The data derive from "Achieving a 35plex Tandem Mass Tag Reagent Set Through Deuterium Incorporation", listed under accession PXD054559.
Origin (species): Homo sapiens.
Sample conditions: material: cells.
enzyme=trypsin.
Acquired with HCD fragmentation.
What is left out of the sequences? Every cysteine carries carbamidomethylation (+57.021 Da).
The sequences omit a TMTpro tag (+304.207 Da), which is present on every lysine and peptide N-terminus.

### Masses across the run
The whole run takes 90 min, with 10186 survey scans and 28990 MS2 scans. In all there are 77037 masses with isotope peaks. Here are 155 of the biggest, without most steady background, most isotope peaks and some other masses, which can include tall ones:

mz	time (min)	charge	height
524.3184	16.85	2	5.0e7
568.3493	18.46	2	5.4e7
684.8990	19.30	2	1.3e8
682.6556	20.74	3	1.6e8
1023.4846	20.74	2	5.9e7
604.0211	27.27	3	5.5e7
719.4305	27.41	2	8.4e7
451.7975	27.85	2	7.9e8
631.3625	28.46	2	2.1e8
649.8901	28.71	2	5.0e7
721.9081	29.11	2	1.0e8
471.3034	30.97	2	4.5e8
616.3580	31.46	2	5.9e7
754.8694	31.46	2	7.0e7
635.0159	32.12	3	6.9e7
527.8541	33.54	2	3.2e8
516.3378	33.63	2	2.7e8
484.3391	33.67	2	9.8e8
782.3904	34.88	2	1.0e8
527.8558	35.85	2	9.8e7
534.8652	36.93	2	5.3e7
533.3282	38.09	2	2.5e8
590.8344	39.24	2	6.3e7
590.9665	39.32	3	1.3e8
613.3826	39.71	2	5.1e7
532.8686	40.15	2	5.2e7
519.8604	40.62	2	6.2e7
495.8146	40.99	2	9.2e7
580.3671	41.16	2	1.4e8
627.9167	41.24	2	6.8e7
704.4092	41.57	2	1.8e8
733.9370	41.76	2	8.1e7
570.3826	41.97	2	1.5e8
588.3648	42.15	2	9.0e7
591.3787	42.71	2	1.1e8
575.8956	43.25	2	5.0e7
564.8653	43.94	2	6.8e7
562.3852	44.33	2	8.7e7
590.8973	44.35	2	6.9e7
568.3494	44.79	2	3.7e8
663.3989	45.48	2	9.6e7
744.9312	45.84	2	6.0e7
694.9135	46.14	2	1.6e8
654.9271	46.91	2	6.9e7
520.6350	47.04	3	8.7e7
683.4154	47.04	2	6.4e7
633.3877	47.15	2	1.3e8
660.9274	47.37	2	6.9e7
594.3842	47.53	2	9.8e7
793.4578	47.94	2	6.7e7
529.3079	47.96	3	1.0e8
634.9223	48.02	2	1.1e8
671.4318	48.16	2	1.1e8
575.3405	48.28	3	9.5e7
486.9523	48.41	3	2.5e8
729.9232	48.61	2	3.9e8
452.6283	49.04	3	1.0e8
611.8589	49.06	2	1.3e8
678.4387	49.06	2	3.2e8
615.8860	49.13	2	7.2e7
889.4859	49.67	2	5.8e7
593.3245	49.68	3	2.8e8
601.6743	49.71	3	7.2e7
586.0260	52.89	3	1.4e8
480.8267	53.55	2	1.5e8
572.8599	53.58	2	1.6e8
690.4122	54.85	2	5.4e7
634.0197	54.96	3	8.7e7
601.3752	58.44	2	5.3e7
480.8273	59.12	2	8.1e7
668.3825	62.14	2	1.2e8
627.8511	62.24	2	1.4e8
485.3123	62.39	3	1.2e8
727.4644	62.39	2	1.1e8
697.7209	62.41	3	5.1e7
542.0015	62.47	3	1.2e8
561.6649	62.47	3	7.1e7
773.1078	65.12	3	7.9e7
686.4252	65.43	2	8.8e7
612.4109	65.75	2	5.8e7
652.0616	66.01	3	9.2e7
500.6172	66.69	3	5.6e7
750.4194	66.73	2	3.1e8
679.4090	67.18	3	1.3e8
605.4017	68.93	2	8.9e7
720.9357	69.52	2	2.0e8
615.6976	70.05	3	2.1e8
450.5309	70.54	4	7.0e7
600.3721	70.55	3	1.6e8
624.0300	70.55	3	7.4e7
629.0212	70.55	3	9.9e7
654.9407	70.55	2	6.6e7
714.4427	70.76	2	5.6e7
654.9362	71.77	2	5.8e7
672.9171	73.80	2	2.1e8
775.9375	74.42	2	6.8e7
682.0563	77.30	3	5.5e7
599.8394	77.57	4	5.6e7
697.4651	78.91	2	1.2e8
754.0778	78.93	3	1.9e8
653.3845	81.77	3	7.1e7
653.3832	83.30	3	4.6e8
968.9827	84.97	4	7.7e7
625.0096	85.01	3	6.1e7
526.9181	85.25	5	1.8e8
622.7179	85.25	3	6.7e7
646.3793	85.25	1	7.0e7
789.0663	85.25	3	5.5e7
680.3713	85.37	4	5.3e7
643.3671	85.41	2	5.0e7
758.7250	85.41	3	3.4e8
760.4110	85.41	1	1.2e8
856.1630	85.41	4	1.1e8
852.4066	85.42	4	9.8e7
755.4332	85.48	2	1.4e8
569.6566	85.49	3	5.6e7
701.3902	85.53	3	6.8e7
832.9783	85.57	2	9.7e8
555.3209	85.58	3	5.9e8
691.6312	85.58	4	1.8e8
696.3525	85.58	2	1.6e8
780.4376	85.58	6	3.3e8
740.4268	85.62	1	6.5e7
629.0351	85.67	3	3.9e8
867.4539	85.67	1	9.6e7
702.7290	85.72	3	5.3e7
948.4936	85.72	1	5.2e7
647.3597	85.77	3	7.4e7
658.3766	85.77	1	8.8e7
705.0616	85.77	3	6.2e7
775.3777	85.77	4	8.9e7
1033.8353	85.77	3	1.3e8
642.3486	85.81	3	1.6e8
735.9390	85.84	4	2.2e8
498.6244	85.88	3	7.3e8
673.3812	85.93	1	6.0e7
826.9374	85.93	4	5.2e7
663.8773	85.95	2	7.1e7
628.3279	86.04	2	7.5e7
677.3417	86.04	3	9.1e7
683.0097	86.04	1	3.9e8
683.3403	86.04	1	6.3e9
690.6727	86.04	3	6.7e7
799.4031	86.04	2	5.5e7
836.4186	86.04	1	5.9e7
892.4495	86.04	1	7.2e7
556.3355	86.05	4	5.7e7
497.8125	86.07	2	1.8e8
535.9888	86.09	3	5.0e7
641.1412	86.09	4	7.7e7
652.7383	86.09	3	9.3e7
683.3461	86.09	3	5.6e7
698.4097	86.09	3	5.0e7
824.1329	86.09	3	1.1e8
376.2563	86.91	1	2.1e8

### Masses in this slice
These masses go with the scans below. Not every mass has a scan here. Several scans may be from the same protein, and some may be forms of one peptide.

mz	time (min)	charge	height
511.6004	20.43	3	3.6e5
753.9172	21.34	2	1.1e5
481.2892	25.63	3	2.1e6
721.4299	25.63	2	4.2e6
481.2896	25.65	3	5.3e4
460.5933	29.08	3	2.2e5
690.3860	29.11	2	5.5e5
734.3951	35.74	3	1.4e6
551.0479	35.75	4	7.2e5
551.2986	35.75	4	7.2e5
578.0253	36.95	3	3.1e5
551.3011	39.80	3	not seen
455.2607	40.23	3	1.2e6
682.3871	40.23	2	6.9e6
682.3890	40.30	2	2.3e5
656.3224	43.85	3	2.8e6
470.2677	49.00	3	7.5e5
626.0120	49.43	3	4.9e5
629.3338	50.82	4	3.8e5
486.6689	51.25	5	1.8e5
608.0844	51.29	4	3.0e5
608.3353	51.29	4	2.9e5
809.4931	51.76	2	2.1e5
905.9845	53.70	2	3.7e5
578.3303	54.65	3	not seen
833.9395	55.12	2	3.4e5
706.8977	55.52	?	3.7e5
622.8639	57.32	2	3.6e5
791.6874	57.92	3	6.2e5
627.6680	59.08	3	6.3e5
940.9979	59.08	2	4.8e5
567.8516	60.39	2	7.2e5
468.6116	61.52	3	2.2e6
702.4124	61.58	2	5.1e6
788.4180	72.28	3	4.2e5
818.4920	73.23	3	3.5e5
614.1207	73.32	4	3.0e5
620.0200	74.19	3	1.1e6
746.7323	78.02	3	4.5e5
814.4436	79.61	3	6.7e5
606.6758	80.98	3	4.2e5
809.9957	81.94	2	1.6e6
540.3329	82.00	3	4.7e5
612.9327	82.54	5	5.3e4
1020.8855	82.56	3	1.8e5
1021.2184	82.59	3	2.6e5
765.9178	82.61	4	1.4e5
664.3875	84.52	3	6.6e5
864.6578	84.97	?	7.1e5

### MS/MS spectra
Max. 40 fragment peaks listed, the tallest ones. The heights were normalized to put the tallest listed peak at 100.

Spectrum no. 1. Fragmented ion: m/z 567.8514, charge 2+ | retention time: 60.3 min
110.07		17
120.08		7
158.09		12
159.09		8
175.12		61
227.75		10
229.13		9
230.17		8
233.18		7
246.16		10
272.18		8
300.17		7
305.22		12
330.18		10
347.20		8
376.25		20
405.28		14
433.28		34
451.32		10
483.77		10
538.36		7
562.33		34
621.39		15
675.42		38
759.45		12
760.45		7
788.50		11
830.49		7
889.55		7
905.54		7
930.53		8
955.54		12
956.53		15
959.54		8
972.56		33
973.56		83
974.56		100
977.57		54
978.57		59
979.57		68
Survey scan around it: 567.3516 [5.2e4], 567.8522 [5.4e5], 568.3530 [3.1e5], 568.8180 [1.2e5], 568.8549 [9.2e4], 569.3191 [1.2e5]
Candidate peptides:
* AWLITAR	98%
Source protein: Integrator complex subunit 10 (INTS10, Q9NVR2)
Peaks accounted for: y1 +R 175.12 | y2 +A 246.16 | y3 +T 347.20 | y6 +WLI 759.45 | b1 +A 376.25 | b2 +W 562.33 | b3 +L 675.42 | b4 +I 788.50 | b5 +T 889.55 | y1-17 158.09 | y2-17 229.13 | y3-17 330.18 | imm(W) 159.09 | tag ion 305.22

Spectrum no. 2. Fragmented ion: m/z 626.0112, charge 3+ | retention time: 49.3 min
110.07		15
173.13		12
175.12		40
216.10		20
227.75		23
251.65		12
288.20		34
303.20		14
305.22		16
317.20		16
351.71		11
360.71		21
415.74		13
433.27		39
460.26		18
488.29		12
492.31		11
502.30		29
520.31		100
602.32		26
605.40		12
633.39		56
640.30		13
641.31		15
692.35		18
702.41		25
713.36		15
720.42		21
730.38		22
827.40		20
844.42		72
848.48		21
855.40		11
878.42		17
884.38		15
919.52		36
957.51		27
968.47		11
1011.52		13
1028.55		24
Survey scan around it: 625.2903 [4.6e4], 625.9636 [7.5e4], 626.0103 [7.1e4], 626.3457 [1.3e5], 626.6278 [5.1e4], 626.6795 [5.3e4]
Candidate peptides:
* QSLSQALNQNAELR	99%
Source protein: Oxysterol-binding protein-related protein 6 (OSBPL6, Q9BZF3)
Peaks accounted for: y1 +R 175.12 | y2 +L 288.20 | y4 +AE 488.29 | y5 +N 602.32 | y6 +Q 730.38 | y7 +N 844.42 | y8 +L 957.51 | y9 +A 1028.55 | b1 +Q 433.27 | b2 +S 520.31 | b3 +L 633.39 | b4 +S 720.42 | b5 +Q 848.48 | b6 +A 919.52 | y6-17 713.36 | y7-17 827.40 | y9-17 1011.52 | b2-18 502.30 | b4-18 702.41 | a2 492.31 | a3 605.40 | internal SQ 216.10 | tag ion 305.22

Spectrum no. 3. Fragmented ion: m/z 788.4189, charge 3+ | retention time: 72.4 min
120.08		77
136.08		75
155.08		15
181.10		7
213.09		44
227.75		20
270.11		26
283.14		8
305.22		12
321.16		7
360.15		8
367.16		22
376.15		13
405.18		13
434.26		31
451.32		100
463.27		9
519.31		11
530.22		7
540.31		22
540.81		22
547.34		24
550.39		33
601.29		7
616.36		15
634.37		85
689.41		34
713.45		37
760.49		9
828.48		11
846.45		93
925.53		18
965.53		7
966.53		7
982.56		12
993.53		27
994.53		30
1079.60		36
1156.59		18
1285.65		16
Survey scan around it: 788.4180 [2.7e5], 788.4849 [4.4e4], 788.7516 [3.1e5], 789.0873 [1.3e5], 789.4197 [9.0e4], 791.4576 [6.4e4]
Candidate peptides:
* ELSPDFYQPGPDYVK	99%
Source protein: Junctophilin-1 (JPH1, Q9HDC5)
Peaks accounted for: y1 +K 451.32 | y2 +V 550.39 | y3 +Y 713.45 | y4 +D 828.48 | y5 +P 925.53 | y5^2+ 463.27 | y6 +G 982.56 | y7 +P 1079.60 | y7^2+ 540.31 | b1 +E 434.26 | b2 +L 547.34 | b3 +S 634.37 | b5 +PD 846.45 | b6 +F 993.53 | b7 +Y 1156.59 | y6-17 965.53 | b3-18 616.36 | internal PG 155.08 | internal PD 213.09 | internal GPD 270.11 | internal QPG 283.14 | internal PDF 360.15 | internal PGPD 367.16 | internal PDY 376.15 | imm(F) 120.08 | imm(Y) 136.08 | tag ion 305.22 | y7^2+ isotope 540.81 | y6-17 isotope 966.53 | b6 isotope 994.53

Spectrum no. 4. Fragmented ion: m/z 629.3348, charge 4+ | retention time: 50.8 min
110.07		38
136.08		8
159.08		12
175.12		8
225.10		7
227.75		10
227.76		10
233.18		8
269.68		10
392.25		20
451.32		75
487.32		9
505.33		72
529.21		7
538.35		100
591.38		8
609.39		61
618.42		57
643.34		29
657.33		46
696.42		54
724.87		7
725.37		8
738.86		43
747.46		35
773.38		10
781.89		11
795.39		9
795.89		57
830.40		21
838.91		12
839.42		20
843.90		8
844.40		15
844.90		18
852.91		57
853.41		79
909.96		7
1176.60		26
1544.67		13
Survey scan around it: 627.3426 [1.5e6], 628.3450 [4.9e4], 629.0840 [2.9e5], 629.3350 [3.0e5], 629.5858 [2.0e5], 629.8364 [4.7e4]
Candidate peptides:
* SLLEGQEDHYNNLSASK picked at isotope +1	99%
Source protein: Keratin, type I cytoskeletal 19 (KRT19, P08727) (or a close relative)
Peaks accounted for: y1 +K 451.32 | y2 +S 538.35 | y2^2+ 269.68 | y3 +A 609.39 | y4 +S 696.42 | b1 +S 392.25 | b2 +L 505.33 | b3 +L 618.42 | b4 +E 747.46 | b8 1176.60 | b9^2+ +H 657.33 | b10^2+ +Y 738.86 | b11^2+ +N 795.89 | b12^2+ +N 852.91 | y3-18 591.38 | b2-18 487.32 | b12-18^2+ 843.90 | b12-17^2+ 844.40 | internal SA 159.08 | internal HYNN 529.21 | imm(H) 110.07 | imm(Y) 136.08 | b12-17^2+ isotope 844.90 | b12^2+ isotope 853.41

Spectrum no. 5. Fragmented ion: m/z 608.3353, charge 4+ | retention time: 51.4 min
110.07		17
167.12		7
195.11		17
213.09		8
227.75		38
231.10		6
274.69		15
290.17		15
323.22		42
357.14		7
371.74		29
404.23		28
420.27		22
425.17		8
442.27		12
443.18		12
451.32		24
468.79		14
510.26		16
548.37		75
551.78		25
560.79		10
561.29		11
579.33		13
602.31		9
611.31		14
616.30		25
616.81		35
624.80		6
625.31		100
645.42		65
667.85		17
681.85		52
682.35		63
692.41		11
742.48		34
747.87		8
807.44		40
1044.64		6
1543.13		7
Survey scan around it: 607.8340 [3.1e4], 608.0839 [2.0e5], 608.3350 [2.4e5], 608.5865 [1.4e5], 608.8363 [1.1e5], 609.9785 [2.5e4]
Candidate peptides:
* HHLDPDTELMPPPPPK picked at isotope +1	99%
Source protein: mRNA-capping enzyme (RNGTT, O60942)
Peaks accounted for: y1 +K 451.32 | y2 +P 548.37 | y2^2+ 274.69 | y3 +P 645.42 | y3^2+ 323.22 | y4 +P 742.48 | y4^2+ 371.74 | y5^2+ +P 420.27 | y6^2+ +P 468.79 | b1 +H 442.27 | b2 +H 579.33 | b2^2+ 290.17 | b4 +LD 807.44 | b4^2+ 404.23 | b6^2+ +PD 510.26 | b7^2+ +T 560.79 | b8^2+ +E 625.31 | b9^2+ +L 681.85 | b7-18^2+ 551.78 | b8-18^2+ 616.30 | internal PP-28 167.12 | internal PP 195.11 | internal DP 213.09 | internal TE 231.10 | internal PDTE 443.18 | imm(H) 110.07 | b7^2+ isotope 561.29 | b8-18^2+ isotope 616.81 | b9^2+ isotope 682.35

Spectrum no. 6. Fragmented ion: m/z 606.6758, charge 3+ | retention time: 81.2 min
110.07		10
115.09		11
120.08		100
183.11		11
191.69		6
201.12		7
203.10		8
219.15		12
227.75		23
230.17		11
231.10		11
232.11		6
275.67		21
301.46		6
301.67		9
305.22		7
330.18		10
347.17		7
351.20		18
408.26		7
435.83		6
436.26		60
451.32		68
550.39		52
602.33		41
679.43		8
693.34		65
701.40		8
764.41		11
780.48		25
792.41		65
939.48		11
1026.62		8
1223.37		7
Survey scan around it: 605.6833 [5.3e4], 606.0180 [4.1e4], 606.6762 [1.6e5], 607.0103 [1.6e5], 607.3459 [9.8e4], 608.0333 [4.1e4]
Candidate peptides:
* MPCVFVTEVK	99%
Source protein: RNA ligase 1 (RLIG1, Q8N999)
Peaks accounted for: y1 +K 451.32 | y2 +V 550.39 | y3 +E 679.43 | y4 +T 780.48 | y6 +FV 1026.62 | b1 +M 436.26 | b3 +PC 693.34 | b4 +V 792.41 | b5 +F 939.48 | a1 408.26 | a4 764.41 | internal VT-18 183.11 | internal VT 201.12 | internal TE-28 203.10 | internal TE 231.10 | imm(F) 120.08 | tag ion 305.22

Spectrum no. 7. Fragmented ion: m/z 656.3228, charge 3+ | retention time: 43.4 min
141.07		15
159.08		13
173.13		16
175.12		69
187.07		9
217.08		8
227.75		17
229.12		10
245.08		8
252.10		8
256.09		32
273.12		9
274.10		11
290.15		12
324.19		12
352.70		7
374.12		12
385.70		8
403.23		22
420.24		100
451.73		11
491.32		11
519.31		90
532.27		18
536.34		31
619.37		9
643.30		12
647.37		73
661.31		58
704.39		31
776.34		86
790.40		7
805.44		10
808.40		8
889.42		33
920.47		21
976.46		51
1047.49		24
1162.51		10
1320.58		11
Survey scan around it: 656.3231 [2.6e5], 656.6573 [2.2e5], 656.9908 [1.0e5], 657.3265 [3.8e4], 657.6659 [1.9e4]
Candidate peptides:
* DVQGTDASLDEELDR	99%
Source protein: Stomatin-like protein 2, mitochondrial (STOML2, Q9UJZ1)
Peaks accounted for: y1 +R 175.12 | y2 +D 290.15 | y3 +L 403.23 | y4 +E 532.27 | y5 +E 661.31 | y6 +D 776.34 | y7 +L 889.42 | y8 +S 976.46 | y9 +A 1047.49 | y12 +GTD 1320.58 | b1 +D 420.24 | b2 +V 519.31 | b3 +Q 647.37 | b4 +G 704.39 | b5 +T 805.44 | b6 +D 920.47 | y2-17 273.12 | y5-18 643.30 | a2 491.32 | a3 619.37 | internal GT-18 141.07 | internal GT 159.08 | internal DA 187.07 | internal TD 217.08 | internal LD 229.12 | internal DE 245.08 | internal GTD-18 256.09 | internal GTD 274.10 | internal DEE 374.12

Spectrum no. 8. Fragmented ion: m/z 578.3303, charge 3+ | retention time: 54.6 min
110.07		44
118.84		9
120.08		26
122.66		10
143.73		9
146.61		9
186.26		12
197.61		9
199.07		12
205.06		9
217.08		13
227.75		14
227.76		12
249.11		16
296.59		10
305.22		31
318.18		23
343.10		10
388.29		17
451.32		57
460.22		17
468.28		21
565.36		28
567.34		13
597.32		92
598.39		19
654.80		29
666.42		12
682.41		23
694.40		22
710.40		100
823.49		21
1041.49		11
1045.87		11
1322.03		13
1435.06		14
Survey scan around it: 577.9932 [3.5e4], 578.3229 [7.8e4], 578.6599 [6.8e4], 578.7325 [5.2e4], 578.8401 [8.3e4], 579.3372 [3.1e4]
Candidate peptides:
* YELLSEENK	90%
Source protein: Bromodomain adjacent to zinc finger domain protein 1A (BAZ1A, Q9NRL2)
Peaks accounted for: y1 +K 451.32 | y2 +N 565.36 | y3 +E 694.40 | b1 +Y 468.28 | b2 +E 597.32 | b3 +L 710.40 | b4 +L 823.49 | a3 682.41 | internal SE-18 199.07 | internal SE 217.08 | tag ion 305.22

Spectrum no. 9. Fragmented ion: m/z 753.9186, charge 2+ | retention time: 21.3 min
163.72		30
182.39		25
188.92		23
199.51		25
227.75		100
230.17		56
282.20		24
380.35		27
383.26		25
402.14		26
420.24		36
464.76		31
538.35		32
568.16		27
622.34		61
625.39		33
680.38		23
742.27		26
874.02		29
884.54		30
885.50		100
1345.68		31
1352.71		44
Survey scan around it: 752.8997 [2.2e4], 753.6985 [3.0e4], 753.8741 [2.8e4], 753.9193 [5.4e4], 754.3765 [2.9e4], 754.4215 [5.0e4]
Candidate peptides:
* DTTPYSSK	95%
Source protein: Serine/threonine-protein kinase greatwall (MASTL, Q96GX5)
Peaks accounted for: y2 +SK 538.35 | y3 +S 625.39 | y5 +PY 885.50 | b1 +D 420.24 | b3 +TT 622.34

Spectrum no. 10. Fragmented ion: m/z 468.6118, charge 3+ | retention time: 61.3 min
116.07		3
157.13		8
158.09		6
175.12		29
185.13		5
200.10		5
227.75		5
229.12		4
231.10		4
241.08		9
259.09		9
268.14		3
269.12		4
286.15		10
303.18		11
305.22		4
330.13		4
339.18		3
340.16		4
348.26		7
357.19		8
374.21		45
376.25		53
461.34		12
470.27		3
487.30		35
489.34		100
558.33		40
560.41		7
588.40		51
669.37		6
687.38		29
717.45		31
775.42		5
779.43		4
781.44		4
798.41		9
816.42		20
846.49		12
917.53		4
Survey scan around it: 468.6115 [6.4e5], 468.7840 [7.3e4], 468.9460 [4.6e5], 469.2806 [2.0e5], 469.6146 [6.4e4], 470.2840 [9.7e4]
Candidate peptides:
* ALVEEALAQR	99%
Source protein: MYG1 exonuclease (MYG1, Q9HB07)
Peaks accounted for: y1 +R 175.12 | y2 +Q 303.18 | y3 +A 374.21 | y4 +L 487.30 | y5 +A 558.33 | y6 +E 687.38 | y7 +E 816.42 | b1 +A 376.25 | b2 +L 489.34 | b3 +V 588.40 | b4 +E 717.45 | b5 +E 846.49 | b6 +A 917.53 | y1-17 158.09 | y2-17 286.15 | y3-17 357.19 | y4-17 470.27 | y6-18 669.37 | y7-18 798.41 | a1 348.26 | a2 461.34 | a3 560.41 | internal AL-28 157.13 | internal AL 185.13 | internal AQ 200.10 | internal VE 229.12 | internal EE-28 231.10 | internal EE-18 241.08 | internal EE 259.09 | internal EEA 330.13 | tag ion 305.22

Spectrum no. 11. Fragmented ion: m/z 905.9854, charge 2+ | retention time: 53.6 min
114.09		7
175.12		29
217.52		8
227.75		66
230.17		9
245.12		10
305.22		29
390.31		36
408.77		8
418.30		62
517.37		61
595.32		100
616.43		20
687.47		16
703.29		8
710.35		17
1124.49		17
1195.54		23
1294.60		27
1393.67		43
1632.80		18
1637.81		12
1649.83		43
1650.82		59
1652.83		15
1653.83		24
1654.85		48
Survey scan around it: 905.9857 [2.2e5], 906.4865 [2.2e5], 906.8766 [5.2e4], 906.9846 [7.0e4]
Candidate peptides:
* IVVAGNNEDVSFSR	99%
Source protein: Mitochondrial fission factor (MFF, Q9GZY8)
Peaks accounted for: y1 +R 175.12 | y5 595.32 | y6 +D 710.35 | y10 1124.49 | y11 +A 1195.54 | y12 +V 1294.60 | y13 +V 1393.67 | b1 +I 418.30 | b2 +V 517.37 | b3 +V 616.43 | b4 +A 687.47 | y2-17 245.12 | a1 390.31 | tag ion 305.22

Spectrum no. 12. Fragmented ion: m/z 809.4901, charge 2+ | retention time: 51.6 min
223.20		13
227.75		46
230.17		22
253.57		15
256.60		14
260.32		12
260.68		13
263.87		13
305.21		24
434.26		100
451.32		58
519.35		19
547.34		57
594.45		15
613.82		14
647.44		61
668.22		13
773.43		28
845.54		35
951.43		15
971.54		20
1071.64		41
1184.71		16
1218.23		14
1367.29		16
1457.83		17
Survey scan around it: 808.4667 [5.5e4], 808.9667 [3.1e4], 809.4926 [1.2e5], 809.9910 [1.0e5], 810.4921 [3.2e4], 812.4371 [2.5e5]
Candidate peptides:
* ELPEPTPVK	99%
Source protein: Bromodomain adjacent to zinc finger domain protein 1A (BAZ1A, Q9NRL2)
Peaks accounted for: y1 +K 451.32 | y3 +PV 647.44 | y5 +PT 845.54 | y7 +PE 1071.64 | b1 +E 434.26 | b2 +L 547.34 | b4 +PE 773.43 | b6 +PT 971.54 | a2 519.35 | tag ion 305.21

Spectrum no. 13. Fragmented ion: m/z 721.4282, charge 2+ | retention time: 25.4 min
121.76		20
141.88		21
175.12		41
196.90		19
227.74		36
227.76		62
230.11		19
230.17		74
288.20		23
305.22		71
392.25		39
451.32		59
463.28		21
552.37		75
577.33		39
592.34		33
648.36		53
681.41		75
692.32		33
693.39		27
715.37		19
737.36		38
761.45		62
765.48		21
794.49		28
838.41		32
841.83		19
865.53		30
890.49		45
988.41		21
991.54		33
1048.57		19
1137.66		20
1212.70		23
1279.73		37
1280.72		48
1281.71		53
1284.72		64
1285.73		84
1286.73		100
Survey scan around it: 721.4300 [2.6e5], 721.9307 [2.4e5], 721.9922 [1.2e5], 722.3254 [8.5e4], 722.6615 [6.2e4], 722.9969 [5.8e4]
Candidate peptides:
* SANAIETK	99%
Source protein: Serine/threonine-protein kinase greatwall (MASTL, Q96GX5)
Peaks accounted for: y1 +K 451.32 | y2 +T 552.37 | y3 +E 681.41 | y4 +I 794.49 | y5 +A 865.53 | b1 +S 392.25 | b2 +A 463.28 | b3 +N 577.33 | b4 +A 648.36 | b5 +I 761.45 | b6 +E 890.49 | b7 +T 991.54 | tag ion 305.22

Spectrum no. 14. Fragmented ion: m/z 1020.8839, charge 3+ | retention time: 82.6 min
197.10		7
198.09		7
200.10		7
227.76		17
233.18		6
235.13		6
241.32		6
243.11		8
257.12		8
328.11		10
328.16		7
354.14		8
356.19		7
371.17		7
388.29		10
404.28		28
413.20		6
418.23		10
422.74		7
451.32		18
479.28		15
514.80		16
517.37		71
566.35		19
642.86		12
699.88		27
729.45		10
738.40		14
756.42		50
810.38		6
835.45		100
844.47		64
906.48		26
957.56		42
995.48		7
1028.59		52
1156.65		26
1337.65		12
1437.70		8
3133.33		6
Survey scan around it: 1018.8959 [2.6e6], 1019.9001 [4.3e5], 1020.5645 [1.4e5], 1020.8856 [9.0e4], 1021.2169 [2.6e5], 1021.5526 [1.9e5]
Candidate peptides:
* VIPDDLAQQNLIVSNTEAPGDDK	99%
Source protein: Desmocollin-2 (DSC2, Q02487)
Peaks accounted for: y1 +K 451.32 | y2 +D 566.35 | y4 +GD 738.40 | y5 +P 835.45 | y5^2+ 418.23 | y6 +A 906.48 | y10 1337.65 | b1 +V 404.28 | b2 +I 517.37 | b4 +PD 729.45 | b5 +D 844.47 | b6 +L 957.56 | b7 +A 1028.59 | b8 +Q 1156.65 | internal AQ 200.10 | internal QN 243.11 | internal QQ 257.12 | internal PDD 328.11 | internal AQQ 328.16 | internal QNL 356.19 | internal QQN 371.17

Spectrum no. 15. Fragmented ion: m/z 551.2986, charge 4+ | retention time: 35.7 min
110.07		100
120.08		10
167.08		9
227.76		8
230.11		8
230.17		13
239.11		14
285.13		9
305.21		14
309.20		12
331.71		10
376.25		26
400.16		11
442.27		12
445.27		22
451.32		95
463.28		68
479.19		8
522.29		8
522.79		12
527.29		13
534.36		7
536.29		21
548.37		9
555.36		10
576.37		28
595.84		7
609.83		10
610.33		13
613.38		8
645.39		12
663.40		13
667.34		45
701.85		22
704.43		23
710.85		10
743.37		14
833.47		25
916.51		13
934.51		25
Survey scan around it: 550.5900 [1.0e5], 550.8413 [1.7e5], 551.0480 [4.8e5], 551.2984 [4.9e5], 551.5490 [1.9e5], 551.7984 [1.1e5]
Candidate peptides:
* ASLQETHFDSTQTK picked at isotope +1	99%
Source protein: UBX domain-containing protein 7 (UBXN7, O94888)
Peaks accounted for: y1 +K 451.32 | b1 +A 376.25 | b2 +S 463.28 | b3 +L 576.37 | b4 +Q 704.43 | b5 +E 833.47 | b6 +T 934.51 | b7^2+ +H 536.29 | b8^2+ +F 609.83 | b9^2+ +D 667.34 | b10^2+ +S 710.85 | y2-18 534.36 | y3-17 663.40 | y3-18^2+ 331.71 | b2-18 445.27 | b6-18 916.51 | b7-18^2+ 527.29 | b10-18^2+ 701.85 | a3 548.37 | internal TQ 230.11 | internal TH 239.11 | internal HF 285.13 | internal HFD 400.16 | imm(H) 110.07 | imm(F) 120.08 | tag ion 305.21 | b8^2+ isotope 610.33

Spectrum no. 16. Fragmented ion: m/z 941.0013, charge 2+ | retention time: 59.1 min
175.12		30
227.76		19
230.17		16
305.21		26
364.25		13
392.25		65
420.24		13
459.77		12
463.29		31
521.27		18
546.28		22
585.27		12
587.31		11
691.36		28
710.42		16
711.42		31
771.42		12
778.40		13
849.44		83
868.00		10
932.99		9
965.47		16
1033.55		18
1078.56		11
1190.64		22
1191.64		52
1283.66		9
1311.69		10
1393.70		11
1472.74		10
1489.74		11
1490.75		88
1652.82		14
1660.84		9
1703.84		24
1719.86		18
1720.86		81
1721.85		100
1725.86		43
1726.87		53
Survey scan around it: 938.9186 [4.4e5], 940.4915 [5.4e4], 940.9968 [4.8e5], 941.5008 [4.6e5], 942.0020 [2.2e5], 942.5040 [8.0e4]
Candidate peptides:
* SPSDLLDASAVSATSR	90%
Source protein: Syntaxin-10 (STX10, O60499)
Peaks accounted for: y1 +R 175.12 | y5 521.27 | y8 +SAV 778.40 | y9 +A 849.44 | y15 1489.74 | b1 +S 392.25 | b4 +PSD 691.36 | b9 1190.64 | y12-17^2+ 587.31 | y15-17 1472.74 | a1 364.25 | tag ion 305.21

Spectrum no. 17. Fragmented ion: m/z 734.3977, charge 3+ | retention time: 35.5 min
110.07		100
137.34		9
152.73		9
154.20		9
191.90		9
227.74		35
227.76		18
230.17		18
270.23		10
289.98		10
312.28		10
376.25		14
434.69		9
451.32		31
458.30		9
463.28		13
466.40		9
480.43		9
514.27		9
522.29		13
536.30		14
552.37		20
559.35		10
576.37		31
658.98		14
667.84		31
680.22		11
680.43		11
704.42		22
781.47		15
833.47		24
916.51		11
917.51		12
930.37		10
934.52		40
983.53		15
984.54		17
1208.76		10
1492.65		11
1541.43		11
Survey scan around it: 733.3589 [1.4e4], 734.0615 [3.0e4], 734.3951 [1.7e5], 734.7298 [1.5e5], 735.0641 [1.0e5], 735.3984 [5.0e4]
Candidate peptides:
* ASLQETHFDSTQTK	99%
Source protein: UBX domain-containing protein 7 (UBXN7, O94888)
Peaks accounted for: y1 +K 451.32 | y2 +T 552.37 | y3 +Q 680.43 | y4 +T 781.47 | y6 +DS 983.53 | b1 +A 376.25 | b2 +S 463.28 | b3 +L 576.37 | b4 +Q 704.42 | b5 +E 833.47 | b6 +T 934.52 | b7^2+ +H 536.30 | b6-18 916.51 | imm(H) 110.07 | b6-18 isotope 917.51 | y6 isotope 984.54

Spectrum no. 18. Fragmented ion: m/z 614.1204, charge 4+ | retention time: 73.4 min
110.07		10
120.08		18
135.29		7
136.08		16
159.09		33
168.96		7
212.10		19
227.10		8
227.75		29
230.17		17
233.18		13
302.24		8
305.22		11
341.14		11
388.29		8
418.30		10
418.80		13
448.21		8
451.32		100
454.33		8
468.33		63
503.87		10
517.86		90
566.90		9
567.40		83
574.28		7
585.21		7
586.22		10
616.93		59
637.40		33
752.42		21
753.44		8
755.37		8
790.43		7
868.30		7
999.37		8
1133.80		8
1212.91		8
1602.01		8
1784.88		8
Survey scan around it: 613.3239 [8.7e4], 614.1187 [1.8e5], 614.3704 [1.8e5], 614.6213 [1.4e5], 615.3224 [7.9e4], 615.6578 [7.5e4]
Candidate peptides:
* KVVVVVPNEEDWK	99%
Source protein: Heterogeneous nuclear ribonucleoprotein U-like protein 2 (HNRNPUL2, Q1KMD3)
Peaks accounted for: y1 +K 451.32 | y2 +W 637.40 | y3 +D 752.42 | b2^2+ +KV 418.80 | b3^2+ +V 468.33 | b4^2+ +V 517.86 | b5^2+ +V 567.40 | b6^2+ +V 616.93 | internal PN 212.10 | internal PNE 341.14 | internal PNEED 585.21 | imm(W) 159.09 | tag ion 305.22

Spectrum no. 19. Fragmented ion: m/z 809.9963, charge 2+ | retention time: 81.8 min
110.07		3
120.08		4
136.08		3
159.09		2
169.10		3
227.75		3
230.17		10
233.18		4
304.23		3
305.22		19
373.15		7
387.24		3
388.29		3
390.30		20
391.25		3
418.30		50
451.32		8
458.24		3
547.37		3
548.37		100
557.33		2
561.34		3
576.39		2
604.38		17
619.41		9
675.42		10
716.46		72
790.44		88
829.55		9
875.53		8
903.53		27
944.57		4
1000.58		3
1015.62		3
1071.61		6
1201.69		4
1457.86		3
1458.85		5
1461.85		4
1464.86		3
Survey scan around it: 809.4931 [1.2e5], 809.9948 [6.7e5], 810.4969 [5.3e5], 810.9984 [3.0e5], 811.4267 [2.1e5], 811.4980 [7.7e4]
Candidate peptides:
* IWADIPAPK	99%
Source protein: Alpha-aminoadipic semialdehyde dehydrogenase (ALDH7A1, P49419)
Peaks accounted for: y1 +K 451.32 | y2 +P 548.37 | y3 +A 619.41 | y4 +P 716.46 | y5 +I 829.55 | y6 +D 944.57 | y7 +A 1015.62 | y8 +W 1201.69 | b1 +I 418.30 | b2 +W 604.38 | b3 +A 675.42 | b4 +D 790.44 | b5 +I 903.53 | b6 +P 1000.58 | b7 +A 1071.61 | a1 390.30 | a2 576.39 | a5 875.53 | internal PA 169.10 | internal WAD 373.15 | imm(W) 159.09 | tag ion 305.22

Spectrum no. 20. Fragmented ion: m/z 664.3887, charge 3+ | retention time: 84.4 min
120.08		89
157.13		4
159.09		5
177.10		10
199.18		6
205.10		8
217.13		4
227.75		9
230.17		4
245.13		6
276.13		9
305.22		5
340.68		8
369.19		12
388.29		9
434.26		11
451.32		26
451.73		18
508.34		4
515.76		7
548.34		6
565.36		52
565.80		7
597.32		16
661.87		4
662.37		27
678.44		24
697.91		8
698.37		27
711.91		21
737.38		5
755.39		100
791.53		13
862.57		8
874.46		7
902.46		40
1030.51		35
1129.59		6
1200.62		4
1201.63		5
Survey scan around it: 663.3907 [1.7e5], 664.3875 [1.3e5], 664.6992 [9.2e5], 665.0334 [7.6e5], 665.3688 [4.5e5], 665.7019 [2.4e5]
Candidate peptides:
* EYTGFQVALLNK	99%
Source protein: Integrator complex subunit 6 (INTS6, Q9UL03)
Peaks accounted for: y1 +K 451.32 | y2 +N 565.36 | y3 +L 678.44 | y4 +L 791.53 | y5 +A 862.57 | b1 +E 434.26 | b2 +Y 597.32 | b3 +T 698.37 | b4 +G 755.39 | b5 +F 902.46 | b6 +Q 1030.51 | b7 +V 1129.59 | b8 +A 1200.62 | y2-17 548.34 | b4-18 737.38 | a5 874.46 | internal GF-28 177.10 | internal GF 205.10 | internal FQ 276.13 | imm(F) 120.08 | tag ion 305.22 | b8 isotope 1201.63

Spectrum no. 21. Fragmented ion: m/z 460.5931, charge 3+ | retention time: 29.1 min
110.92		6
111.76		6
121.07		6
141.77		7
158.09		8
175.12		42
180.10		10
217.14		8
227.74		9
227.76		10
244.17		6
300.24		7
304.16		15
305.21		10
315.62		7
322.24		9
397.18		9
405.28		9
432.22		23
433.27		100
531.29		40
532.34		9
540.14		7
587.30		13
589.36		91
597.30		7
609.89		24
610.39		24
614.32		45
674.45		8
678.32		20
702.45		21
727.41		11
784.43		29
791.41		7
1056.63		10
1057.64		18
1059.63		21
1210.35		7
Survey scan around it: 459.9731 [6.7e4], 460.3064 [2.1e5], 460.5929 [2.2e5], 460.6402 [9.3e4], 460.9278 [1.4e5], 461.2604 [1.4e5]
Candidate peptides:
* QVGLM[Oxidation]VQER	99%
Source protein: Alpha-aminoadipic semialdehyde dehydrogenase (ALDH7A1, P49419)
Peaks accounted for: y1 +R 175.12 | y2 +E 304.16 | y3 +Q 432.22 | y4 +V 531.29 | y5 +M[Oxidation] 678.32 | y6 +L 791.41 | b1 +Q 433.27 | b2 +V 532.34 | b3 +G 589.36 | b4 +L 702.45 | y1-17 158.09 | y5-64 614.32 | y6-64 727.41 | y7-64 784.43 | a1 405.28 | a4 674.45 | tag ion 305.21

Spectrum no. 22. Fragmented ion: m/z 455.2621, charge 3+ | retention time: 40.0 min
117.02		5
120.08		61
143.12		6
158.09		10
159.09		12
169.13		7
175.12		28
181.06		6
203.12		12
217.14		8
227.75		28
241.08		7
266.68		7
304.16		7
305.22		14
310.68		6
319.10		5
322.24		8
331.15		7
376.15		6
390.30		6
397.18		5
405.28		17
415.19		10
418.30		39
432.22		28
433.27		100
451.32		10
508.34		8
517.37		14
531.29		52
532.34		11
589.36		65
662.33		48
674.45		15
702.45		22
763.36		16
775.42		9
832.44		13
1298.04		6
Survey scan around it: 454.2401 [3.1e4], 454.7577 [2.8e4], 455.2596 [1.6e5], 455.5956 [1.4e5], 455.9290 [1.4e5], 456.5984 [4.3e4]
Compared with scan 21, the neutral mass is about 15.99 Da lighter. The peaks in common include that scan's b1, b2, b3, b4, y1, y2, y3 and y4. Shifted by that mass: scan 21's y5 to 662.33, y6 to 775.42.
Candidate peptides:
* QVGLMVQER	99%
Source protein: Alpha-aminoadipic semialdehyde dehydrogenase (ALDH7A1, P49419)
Peaks accounted for: y1 +R 175.12 | y2 +E 304.16 | y3 +Q 432.22 | y4 +V 531.29 | y5 +M 662.33 | y6 +L 775.42 | y7 +G 832.44 | b1 +Q 433.27 | b2 +V 532.34 | b3 +G 589.36 | b4 +L 702.45 | y1-17 158.09 | y3-17 415.19 | a1 405.28 | a4 674.45 | tag ion 305.22

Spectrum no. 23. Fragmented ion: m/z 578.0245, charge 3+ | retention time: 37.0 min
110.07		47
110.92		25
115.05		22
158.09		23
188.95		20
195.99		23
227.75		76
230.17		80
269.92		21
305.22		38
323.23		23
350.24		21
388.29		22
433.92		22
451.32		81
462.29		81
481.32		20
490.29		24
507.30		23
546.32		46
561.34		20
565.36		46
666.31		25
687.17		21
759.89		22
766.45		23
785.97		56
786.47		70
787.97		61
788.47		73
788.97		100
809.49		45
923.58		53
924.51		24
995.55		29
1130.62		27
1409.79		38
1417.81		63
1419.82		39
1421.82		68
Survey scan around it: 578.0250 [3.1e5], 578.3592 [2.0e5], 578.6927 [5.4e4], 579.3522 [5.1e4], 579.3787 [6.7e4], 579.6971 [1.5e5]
Candidate peptides:
* KADMINK	98%
Source protein: Serine/threonine-protein kinase greatwall (MASTL, Q96GX5)
Peaks accounted for: y1 +K 451.32 | y2 +N 565.36 | y4 +MI 809.49 | y5 +D 924.51 | y6 +A 995.55 | b3 +KAD 923.58 | b3^2+ 462.29 | tag ion 305.22

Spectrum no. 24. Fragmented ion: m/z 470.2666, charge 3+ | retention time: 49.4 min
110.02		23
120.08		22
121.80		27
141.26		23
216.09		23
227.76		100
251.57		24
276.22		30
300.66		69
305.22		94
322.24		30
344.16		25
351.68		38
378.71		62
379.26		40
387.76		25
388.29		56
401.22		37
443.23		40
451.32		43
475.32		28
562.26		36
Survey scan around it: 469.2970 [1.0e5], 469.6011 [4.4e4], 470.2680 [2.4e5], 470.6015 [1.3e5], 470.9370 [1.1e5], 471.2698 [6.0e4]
Candidate peptides: unknown

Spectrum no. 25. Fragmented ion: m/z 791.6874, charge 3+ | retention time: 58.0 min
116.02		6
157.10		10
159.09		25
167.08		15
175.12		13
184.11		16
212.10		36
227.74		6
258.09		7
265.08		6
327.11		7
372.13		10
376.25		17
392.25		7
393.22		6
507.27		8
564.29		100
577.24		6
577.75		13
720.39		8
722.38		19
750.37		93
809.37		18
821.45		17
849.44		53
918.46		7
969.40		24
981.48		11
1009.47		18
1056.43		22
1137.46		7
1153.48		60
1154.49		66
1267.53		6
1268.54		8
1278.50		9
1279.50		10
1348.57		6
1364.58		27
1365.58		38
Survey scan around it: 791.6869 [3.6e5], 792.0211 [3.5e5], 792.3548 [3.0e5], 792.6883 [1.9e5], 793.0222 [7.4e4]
Candidate peptides:
* SGDWVCPNPSCGNMNFAR	99%
Source protein: TATA-binding protein-associated factor 2N (TAF15, Q92804)
Peaks accounted for: y1 +R 175.12 | y3 +FA 393.22 | y4 +N 507.27 | y7 +GNM 809.37 | y8 +C 969.40 | y9 +S 1056.43 | y10 +P 1153.48 | y10^2+ 577.24 | y11 +N 1267.53 | y12 +P 1364.58 | b1 +S 392.25 | b3 +GD 564.29 | b4 +W 750.37 | b5 +V 849.44 | b6 +C 1009.47 | a4 722.38 | a5 821.45 | a6 981.48 | internal PN-28 184.11 | internal PN 212.10 | internal CP 258.09 | internal CPN 372.13 | imm(W) 159.09 | y10 isotope 1154.49 | y11 isotope 1268.54 | y12 isotope 1365.58

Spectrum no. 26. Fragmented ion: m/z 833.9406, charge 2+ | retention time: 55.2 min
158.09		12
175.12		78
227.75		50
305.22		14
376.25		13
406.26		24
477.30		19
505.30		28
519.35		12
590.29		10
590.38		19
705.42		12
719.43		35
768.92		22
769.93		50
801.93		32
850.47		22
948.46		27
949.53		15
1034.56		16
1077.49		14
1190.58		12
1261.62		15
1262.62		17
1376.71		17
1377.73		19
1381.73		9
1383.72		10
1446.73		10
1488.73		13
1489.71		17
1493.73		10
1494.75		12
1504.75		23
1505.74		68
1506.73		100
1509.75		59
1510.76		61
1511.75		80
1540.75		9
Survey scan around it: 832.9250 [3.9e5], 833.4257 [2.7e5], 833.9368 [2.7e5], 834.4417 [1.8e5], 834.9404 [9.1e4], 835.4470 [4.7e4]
Candidate peptides:
* TALEMVQAAGTDR	99%
Source protein: DNA-directed RNA polymerases I and III subunit RPAC2 (POLR1D, P0DPB6)
Peaks accounted for: y1 +R 175.12 | y6 590.29 | y9 +MVQ 948.46 | y10 +E 1077.49 | y11 +L 1190.58 | y12 +A 1261.62 | b1 +T 406.26 | b2 +A 477.30 | b3 +L 590.38 | b4 +E 719.43 | b5 +M 850.47 | b6 +V 949.53 | b11 1377.73 | y1-17 158.09 | tag ion 305.22 | y12 isotope 1262.62

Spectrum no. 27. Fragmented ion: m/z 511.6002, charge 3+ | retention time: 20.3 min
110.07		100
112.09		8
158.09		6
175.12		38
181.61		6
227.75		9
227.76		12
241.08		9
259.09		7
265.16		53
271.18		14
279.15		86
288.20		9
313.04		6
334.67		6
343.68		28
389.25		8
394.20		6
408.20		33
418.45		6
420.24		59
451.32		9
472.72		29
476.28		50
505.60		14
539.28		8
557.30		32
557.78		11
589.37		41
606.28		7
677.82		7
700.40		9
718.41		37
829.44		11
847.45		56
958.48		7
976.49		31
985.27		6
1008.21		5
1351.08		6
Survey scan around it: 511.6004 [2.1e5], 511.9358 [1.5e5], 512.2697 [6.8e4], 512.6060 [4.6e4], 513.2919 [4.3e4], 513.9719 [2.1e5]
Candidate peptides:
* N[Deamidated]HEEEISTLR	99%
Source protein: Keratin, type I cytoskeletal 19 (KRT19, P08727) (or a close relative)
Peaks accounted for: y1 +R 175.12 | y2 +L 288.20 | y3 +T 389.25 | y4 +S 476.28 | y5 +I 589.37 | y6 +E 718.41 | y7 +E 847.45 | y8 +E 976.49 | b1 +N[Deamidated] 420.24 | b2 +H 557.30 | b2^2+ 279.15 | b3^2+ +E 343.68 | b4^2+ +E 408.20 | b5^2+ +E 472.72 | y1-17 158.09 | y2-17 271.18 | y6-18 700.40 | y7-18 829.44 | y8-18 958.48 | b3-18^2+ 334.67 | precursor-18^3+ 505.60 | internal EE-18 241.08 | internal EE 259.09 | imm(H) 110.07 | imm(R-17) 112.09

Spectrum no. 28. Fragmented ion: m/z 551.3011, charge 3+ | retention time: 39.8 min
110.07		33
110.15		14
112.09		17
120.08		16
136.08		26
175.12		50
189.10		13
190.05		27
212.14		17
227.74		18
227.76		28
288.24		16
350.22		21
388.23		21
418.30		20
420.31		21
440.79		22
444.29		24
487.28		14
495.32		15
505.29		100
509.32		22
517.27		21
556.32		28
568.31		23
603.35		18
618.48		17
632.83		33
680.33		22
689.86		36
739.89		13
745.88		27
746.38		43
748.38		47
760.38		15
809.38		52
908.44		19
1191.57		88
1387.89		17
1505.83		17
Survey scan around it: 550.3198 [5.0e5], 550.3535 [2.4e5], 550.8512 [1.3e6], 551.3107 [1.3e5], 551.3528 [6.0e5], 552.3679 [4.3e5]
Candidate peptides:
* RPWVEYENVR	99%
Source protein: Structural maintenance of chromosomes protein 5 (SMC5, Q8IY18)
Peaks accounted for: y1 +R 175.12 | y3 +NV 388.23 | y4 +E 517.27 | y5 +Y 680.33 | y6 +E 809.38 | y7 +V 908.44 | y9 +PW 1191.57 | b6^2+ 568.31 | b7^2+ +E 632.83 | b8^2+ +N 689.86 | imm(R-17) 112.09 | imm(Y) 136.08

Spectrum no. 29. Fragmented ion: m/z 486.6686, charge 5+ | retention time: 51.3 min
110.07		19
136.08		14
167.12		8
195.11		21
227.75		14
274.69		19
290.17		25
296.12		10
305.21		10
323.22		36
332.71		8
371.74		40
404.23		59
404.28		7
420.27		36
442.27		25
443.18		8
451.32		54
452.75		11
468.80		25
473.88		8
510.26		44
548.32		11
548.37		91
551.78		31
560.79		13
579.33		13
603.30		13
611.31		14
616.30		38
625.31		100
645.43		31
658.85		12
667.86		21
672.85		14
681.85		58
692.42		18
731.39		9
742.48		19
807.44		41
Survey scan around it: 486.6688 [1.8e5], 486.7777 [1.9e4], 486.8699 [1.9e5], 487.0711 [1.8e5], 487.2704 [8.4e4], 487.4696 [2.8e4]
Candidate peptides:
* HHLDPDTELMPPPPPK	99%
Source protein: mRNA-capping enzyme (RNGTT, O60942)
Peaks accounted for: y1 +K 451.32 | y2 +P 548.37 | y2^2+ 274.69 | y3 +P 645.43 | y3^2+ 323.22 | y4 +P 742.48 | y4^2+ 371.74 | y5^2+ +P 420.27 | y6^2+ +P 468.80 | b1 +H 442.27 | b2 +H 579.33 | b2^2+ 290.17 | b3 +L 692.42 | b4 +D 807.44 | b4^2+ 404.23 | b5^2+ +P 452.75 | b6^2+ +D 510.26 | b7^2+ +T 560.79 | b8^2+ +E 625.31 | b9^2+ +L 681.85 | b7-18^2+ 551.78 | b8-18^2+ 616.30 | b9-18^2+ 672.85 | internal PP-28 167.12 | internal PP 195.11 | internal PDTE 443.18 | imm(H) 110.07 | tag ion 305.21

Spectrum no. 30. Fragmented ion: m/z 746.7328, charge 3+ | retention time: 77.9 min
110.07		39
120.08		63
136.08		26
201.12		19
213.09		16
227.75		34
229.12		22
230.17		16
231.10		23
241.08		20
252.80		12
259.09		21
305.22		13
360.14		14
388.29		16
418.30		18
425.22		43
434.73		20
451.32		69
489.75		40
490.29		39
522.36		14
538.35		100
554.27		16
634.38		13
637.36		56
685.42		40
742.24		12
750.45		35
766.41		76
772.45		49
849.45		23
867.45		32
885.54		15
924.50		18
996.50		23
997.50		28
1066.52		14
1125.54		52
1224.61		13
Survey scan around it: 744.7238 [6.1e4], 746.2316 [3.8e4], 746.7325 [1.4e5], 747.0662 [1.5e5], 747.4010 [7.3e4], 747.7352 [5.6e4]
Candidate peptides:
* ANFETEEVELSFSK	99%
Source protein: Heterogeneous nuclear ribonucleoprotein U-like protein 2 (HNRNPUL2, Q1KMD3)
Peaks accounted for: y1 +K 451.32 | y2 +S 538.35 | y3 +F 685.42 | y4 +S 772.45 | y5 +L 885.54 | b2 +AN 490.29 | b3 +F 637.36 | b4 +E 766.41 | b5 +T 867.45 | b6 +E 996.50 | b7 +E 1125.54 | b8 +V 1224.61 | b5-18 849.45 | internal LS 201.12 | internal ET-18 213.09 | internal EV 229.12 | internal ET 231.10 | internal EE-18 241.08 | internal EE 259.09 | internal ETE 360.14 | imm(F) 120.08 | tag ion 305.22 | b6 isotope 997.50

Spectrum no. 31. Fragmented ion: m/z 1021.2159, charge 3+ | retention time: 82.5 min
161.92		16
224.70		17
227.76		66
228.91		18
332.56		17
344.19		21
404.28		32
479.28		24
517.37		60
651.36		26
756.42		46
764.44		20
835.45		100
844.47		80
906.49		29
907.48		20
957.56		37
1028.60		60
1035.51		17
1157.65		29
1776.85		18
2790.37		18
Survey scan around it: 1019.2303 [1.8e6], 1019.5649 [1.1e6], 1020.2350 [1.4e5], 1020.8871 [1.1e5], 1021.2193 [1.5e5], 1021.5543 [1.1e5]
Candidate peptides:
* VIPDDLAQQNLIVSNTEAPGDDK picked at isotope +1	85%
Source protein: Desmocollin-2 (DSC2, Q02487)
Peaks accounted for: y5 835.45 | y6 +A 906.49 | y7 +E 1035.51 | b1 +V 404.28 | b2 +I 517.37 | b5 +PDD 844.47 | b6 +L 957.56 | b7 +A 1028.60

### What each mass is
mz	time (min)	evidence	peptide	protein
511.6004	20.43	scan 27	N[Deamidated]HEEEISTLR	KRT19 (or a close relative)
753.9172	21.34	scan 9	DTTPYSSK	MASTL
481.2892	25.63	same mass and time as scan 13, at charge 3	SANAIETK	MASTL
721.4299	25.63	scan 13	SANAIETK	MASTL
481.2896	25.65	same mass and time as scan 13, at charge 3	SANAIETK	MASTL
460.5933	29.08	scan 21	QVGLM[Oxidation]VQER	ALDH7A1
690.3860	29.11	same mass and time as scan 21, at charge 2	QVGLM[Oxidation]VQER	ALDH7A1
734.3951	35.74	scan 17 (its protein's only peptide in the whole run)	ASLQETHFDSTQTK	UBXN7 (rests on one peptide)
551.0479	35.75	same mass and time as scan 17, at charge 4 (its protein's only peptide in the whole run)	ASLQETHFDSTQTK	UBXN7 (rests on one peptide)
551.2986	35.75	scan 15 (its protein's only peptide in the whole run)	ASLQETHFDSTQTK picked at isotope +1	UBXN7 (rests on one peptide)
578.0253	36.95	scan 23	KADMINK	MASTL
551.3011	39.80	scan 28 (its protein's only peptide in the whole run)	RPWVEYENVR	SMC5 (rests on one peptide)
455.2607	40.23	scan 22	QVGLMVQER	ALDH7A1
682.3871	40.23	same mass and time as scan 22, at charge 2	QVGLMVQER	ALDH7A1
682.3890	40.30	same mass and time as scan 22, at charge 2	QVGLMVQER	ALDH7A1
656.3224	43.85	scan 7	DVQGTDASLDEELDR	STOML2
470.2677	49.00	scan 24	no label	-
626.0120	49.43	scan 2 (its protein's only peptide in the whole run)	QSLSQALNQNAELR	OSBPL6 (rests on one peptide)
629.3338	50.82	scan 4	SLLEGQEDHYNNLSASK picked at isotope +1	KRT19 (or a close relative)
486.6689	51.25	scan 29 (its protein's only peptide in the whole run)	HHLDPDTELMPPPPPK	RNGTT (rests on one peptide)
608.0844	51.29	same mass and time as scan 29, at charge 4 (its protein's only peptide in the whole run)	HHLDPDTELMPPPPPK	RNGTT (rests on one peptide)
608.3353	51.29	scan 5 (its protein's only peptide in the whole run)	HHLDPDTELMPPPPPK picked at isotope +1	RNGTT (rests on one peptide)
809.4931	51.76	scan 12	ELPEPTPVK	BAZ1A
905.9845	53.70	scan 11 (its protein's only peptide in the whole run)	IVVAGNNEDVSFSR	MFF (rests on one peptide)
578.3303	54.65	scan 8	YELLSEENK	BAZ1A
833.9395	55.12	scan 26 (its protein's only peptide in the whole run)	TALEMVQAAGTDR	POLR1D (rests on one peptide)
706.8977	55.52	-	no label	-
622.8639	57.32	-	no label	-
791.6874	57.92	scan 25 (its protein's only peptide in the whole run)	SGDWVCPNPSCGNMNFAR	TAF15 (rests on one peptide)
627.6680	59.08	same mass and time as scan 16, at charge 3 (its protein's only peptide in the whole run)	SPSDLLDASAVSATSR	STX10 (rests on one peptide)
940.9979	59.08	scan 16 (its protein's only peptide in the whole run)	SPSDLLDASAVSATSR	STX10 (rests on one peptide)
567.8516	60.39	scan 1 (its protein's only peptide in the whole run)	AWLITAR	INTS10 (rests on one peptide)
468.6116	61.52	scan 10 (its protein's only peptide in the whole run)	ALVEEALAQR	MYG1 (rests on one peptide)
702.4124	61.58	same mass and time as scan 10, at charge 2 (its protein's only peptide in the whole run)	ALVEEALAQR	MYG1 (rests on one peptide)
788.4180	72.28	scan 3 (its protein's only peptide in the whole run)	ELSPDFYQPGPDYVK	JPH1 (rests on one peptide)
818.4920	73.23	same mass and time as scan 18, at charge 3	KVVVVVPNEEDWK	HNRNPUL2
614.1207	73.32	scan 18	KVVVVVPNEEDWK	HNRNPUL2
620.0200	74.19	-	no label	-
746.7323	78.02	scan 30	ANFETEEVELSFSK	HNRNPUL2
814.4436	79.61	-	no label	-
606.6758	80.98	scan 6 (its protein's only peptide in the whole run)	MPCVFVTEVK	RLIG1 (rests on one peptide)
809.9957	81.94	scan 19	IWADIPAPK	ALDH7A1
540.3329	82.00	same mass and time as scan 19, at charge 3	IWADIPAPK	ALDH7A1
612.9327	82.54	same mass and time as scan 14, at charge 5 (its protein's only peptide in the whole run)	VIPDDLAQQNLIVSNTEAPGDDK	DSC2 (rests on one peptide)
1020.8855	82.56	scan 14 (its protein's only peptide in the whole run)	VIPDDLAQQNLIVSNTEAPGDDK	DSC2 (rests on one peptide)
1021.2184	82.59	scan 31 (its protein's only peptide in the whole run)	VIPDDLAQQNLIVSNTEAPGDDK picked at isotope +1	DSC2 (rests on one peptide)
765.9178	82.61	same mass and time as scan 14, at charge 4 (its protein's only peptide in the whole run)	VIPDDLAQQNLIVSNTEAPGDDK	DSC2 (rests on one peptide)
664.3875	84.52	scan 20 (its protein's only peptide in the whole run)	EYTGFQVALLNK	INTS6 (rests on one peptide)
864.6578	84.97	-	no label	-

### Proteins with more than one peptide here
- Scans 4 and 27: 2 peptides of Keratin, type I cytoskeletal 19 (KRT19, P08727). These scans cover residues 217-226 and 382-398 of its 400 residues.
- Scans 8 and 12: 2 peptides of Bromodomain adjacent to zinc finger domain protein 1A (BAZ1A, Q9NRL2). These scans cover residues 409-417 and 1015-1023 of its 1556 residues.
- Scans 9, 13 and 23: 3 peptides of Serine/threonine-protein kinase greatwall (MASTL, Q96GX5). These scans cover residues 66-72, 259-266 and 351-358 of its 879 residues.
- Scans 18 and 30: 2 peptides of Heterogeneous nuclear ribonucleoprotein U-like protein 2 (HNRNPUL2, Q1KMD3). These scans cover residues 365-378 and 558-570 of its 747 residues.
- Scans 19, 21 and 22: 2 peptides of Alpha-aminoadipic semialdehyde dehydrogenase (ALDH7A1, P49419). These scans cover residues 101-109 and 281-289 of its 539 residues.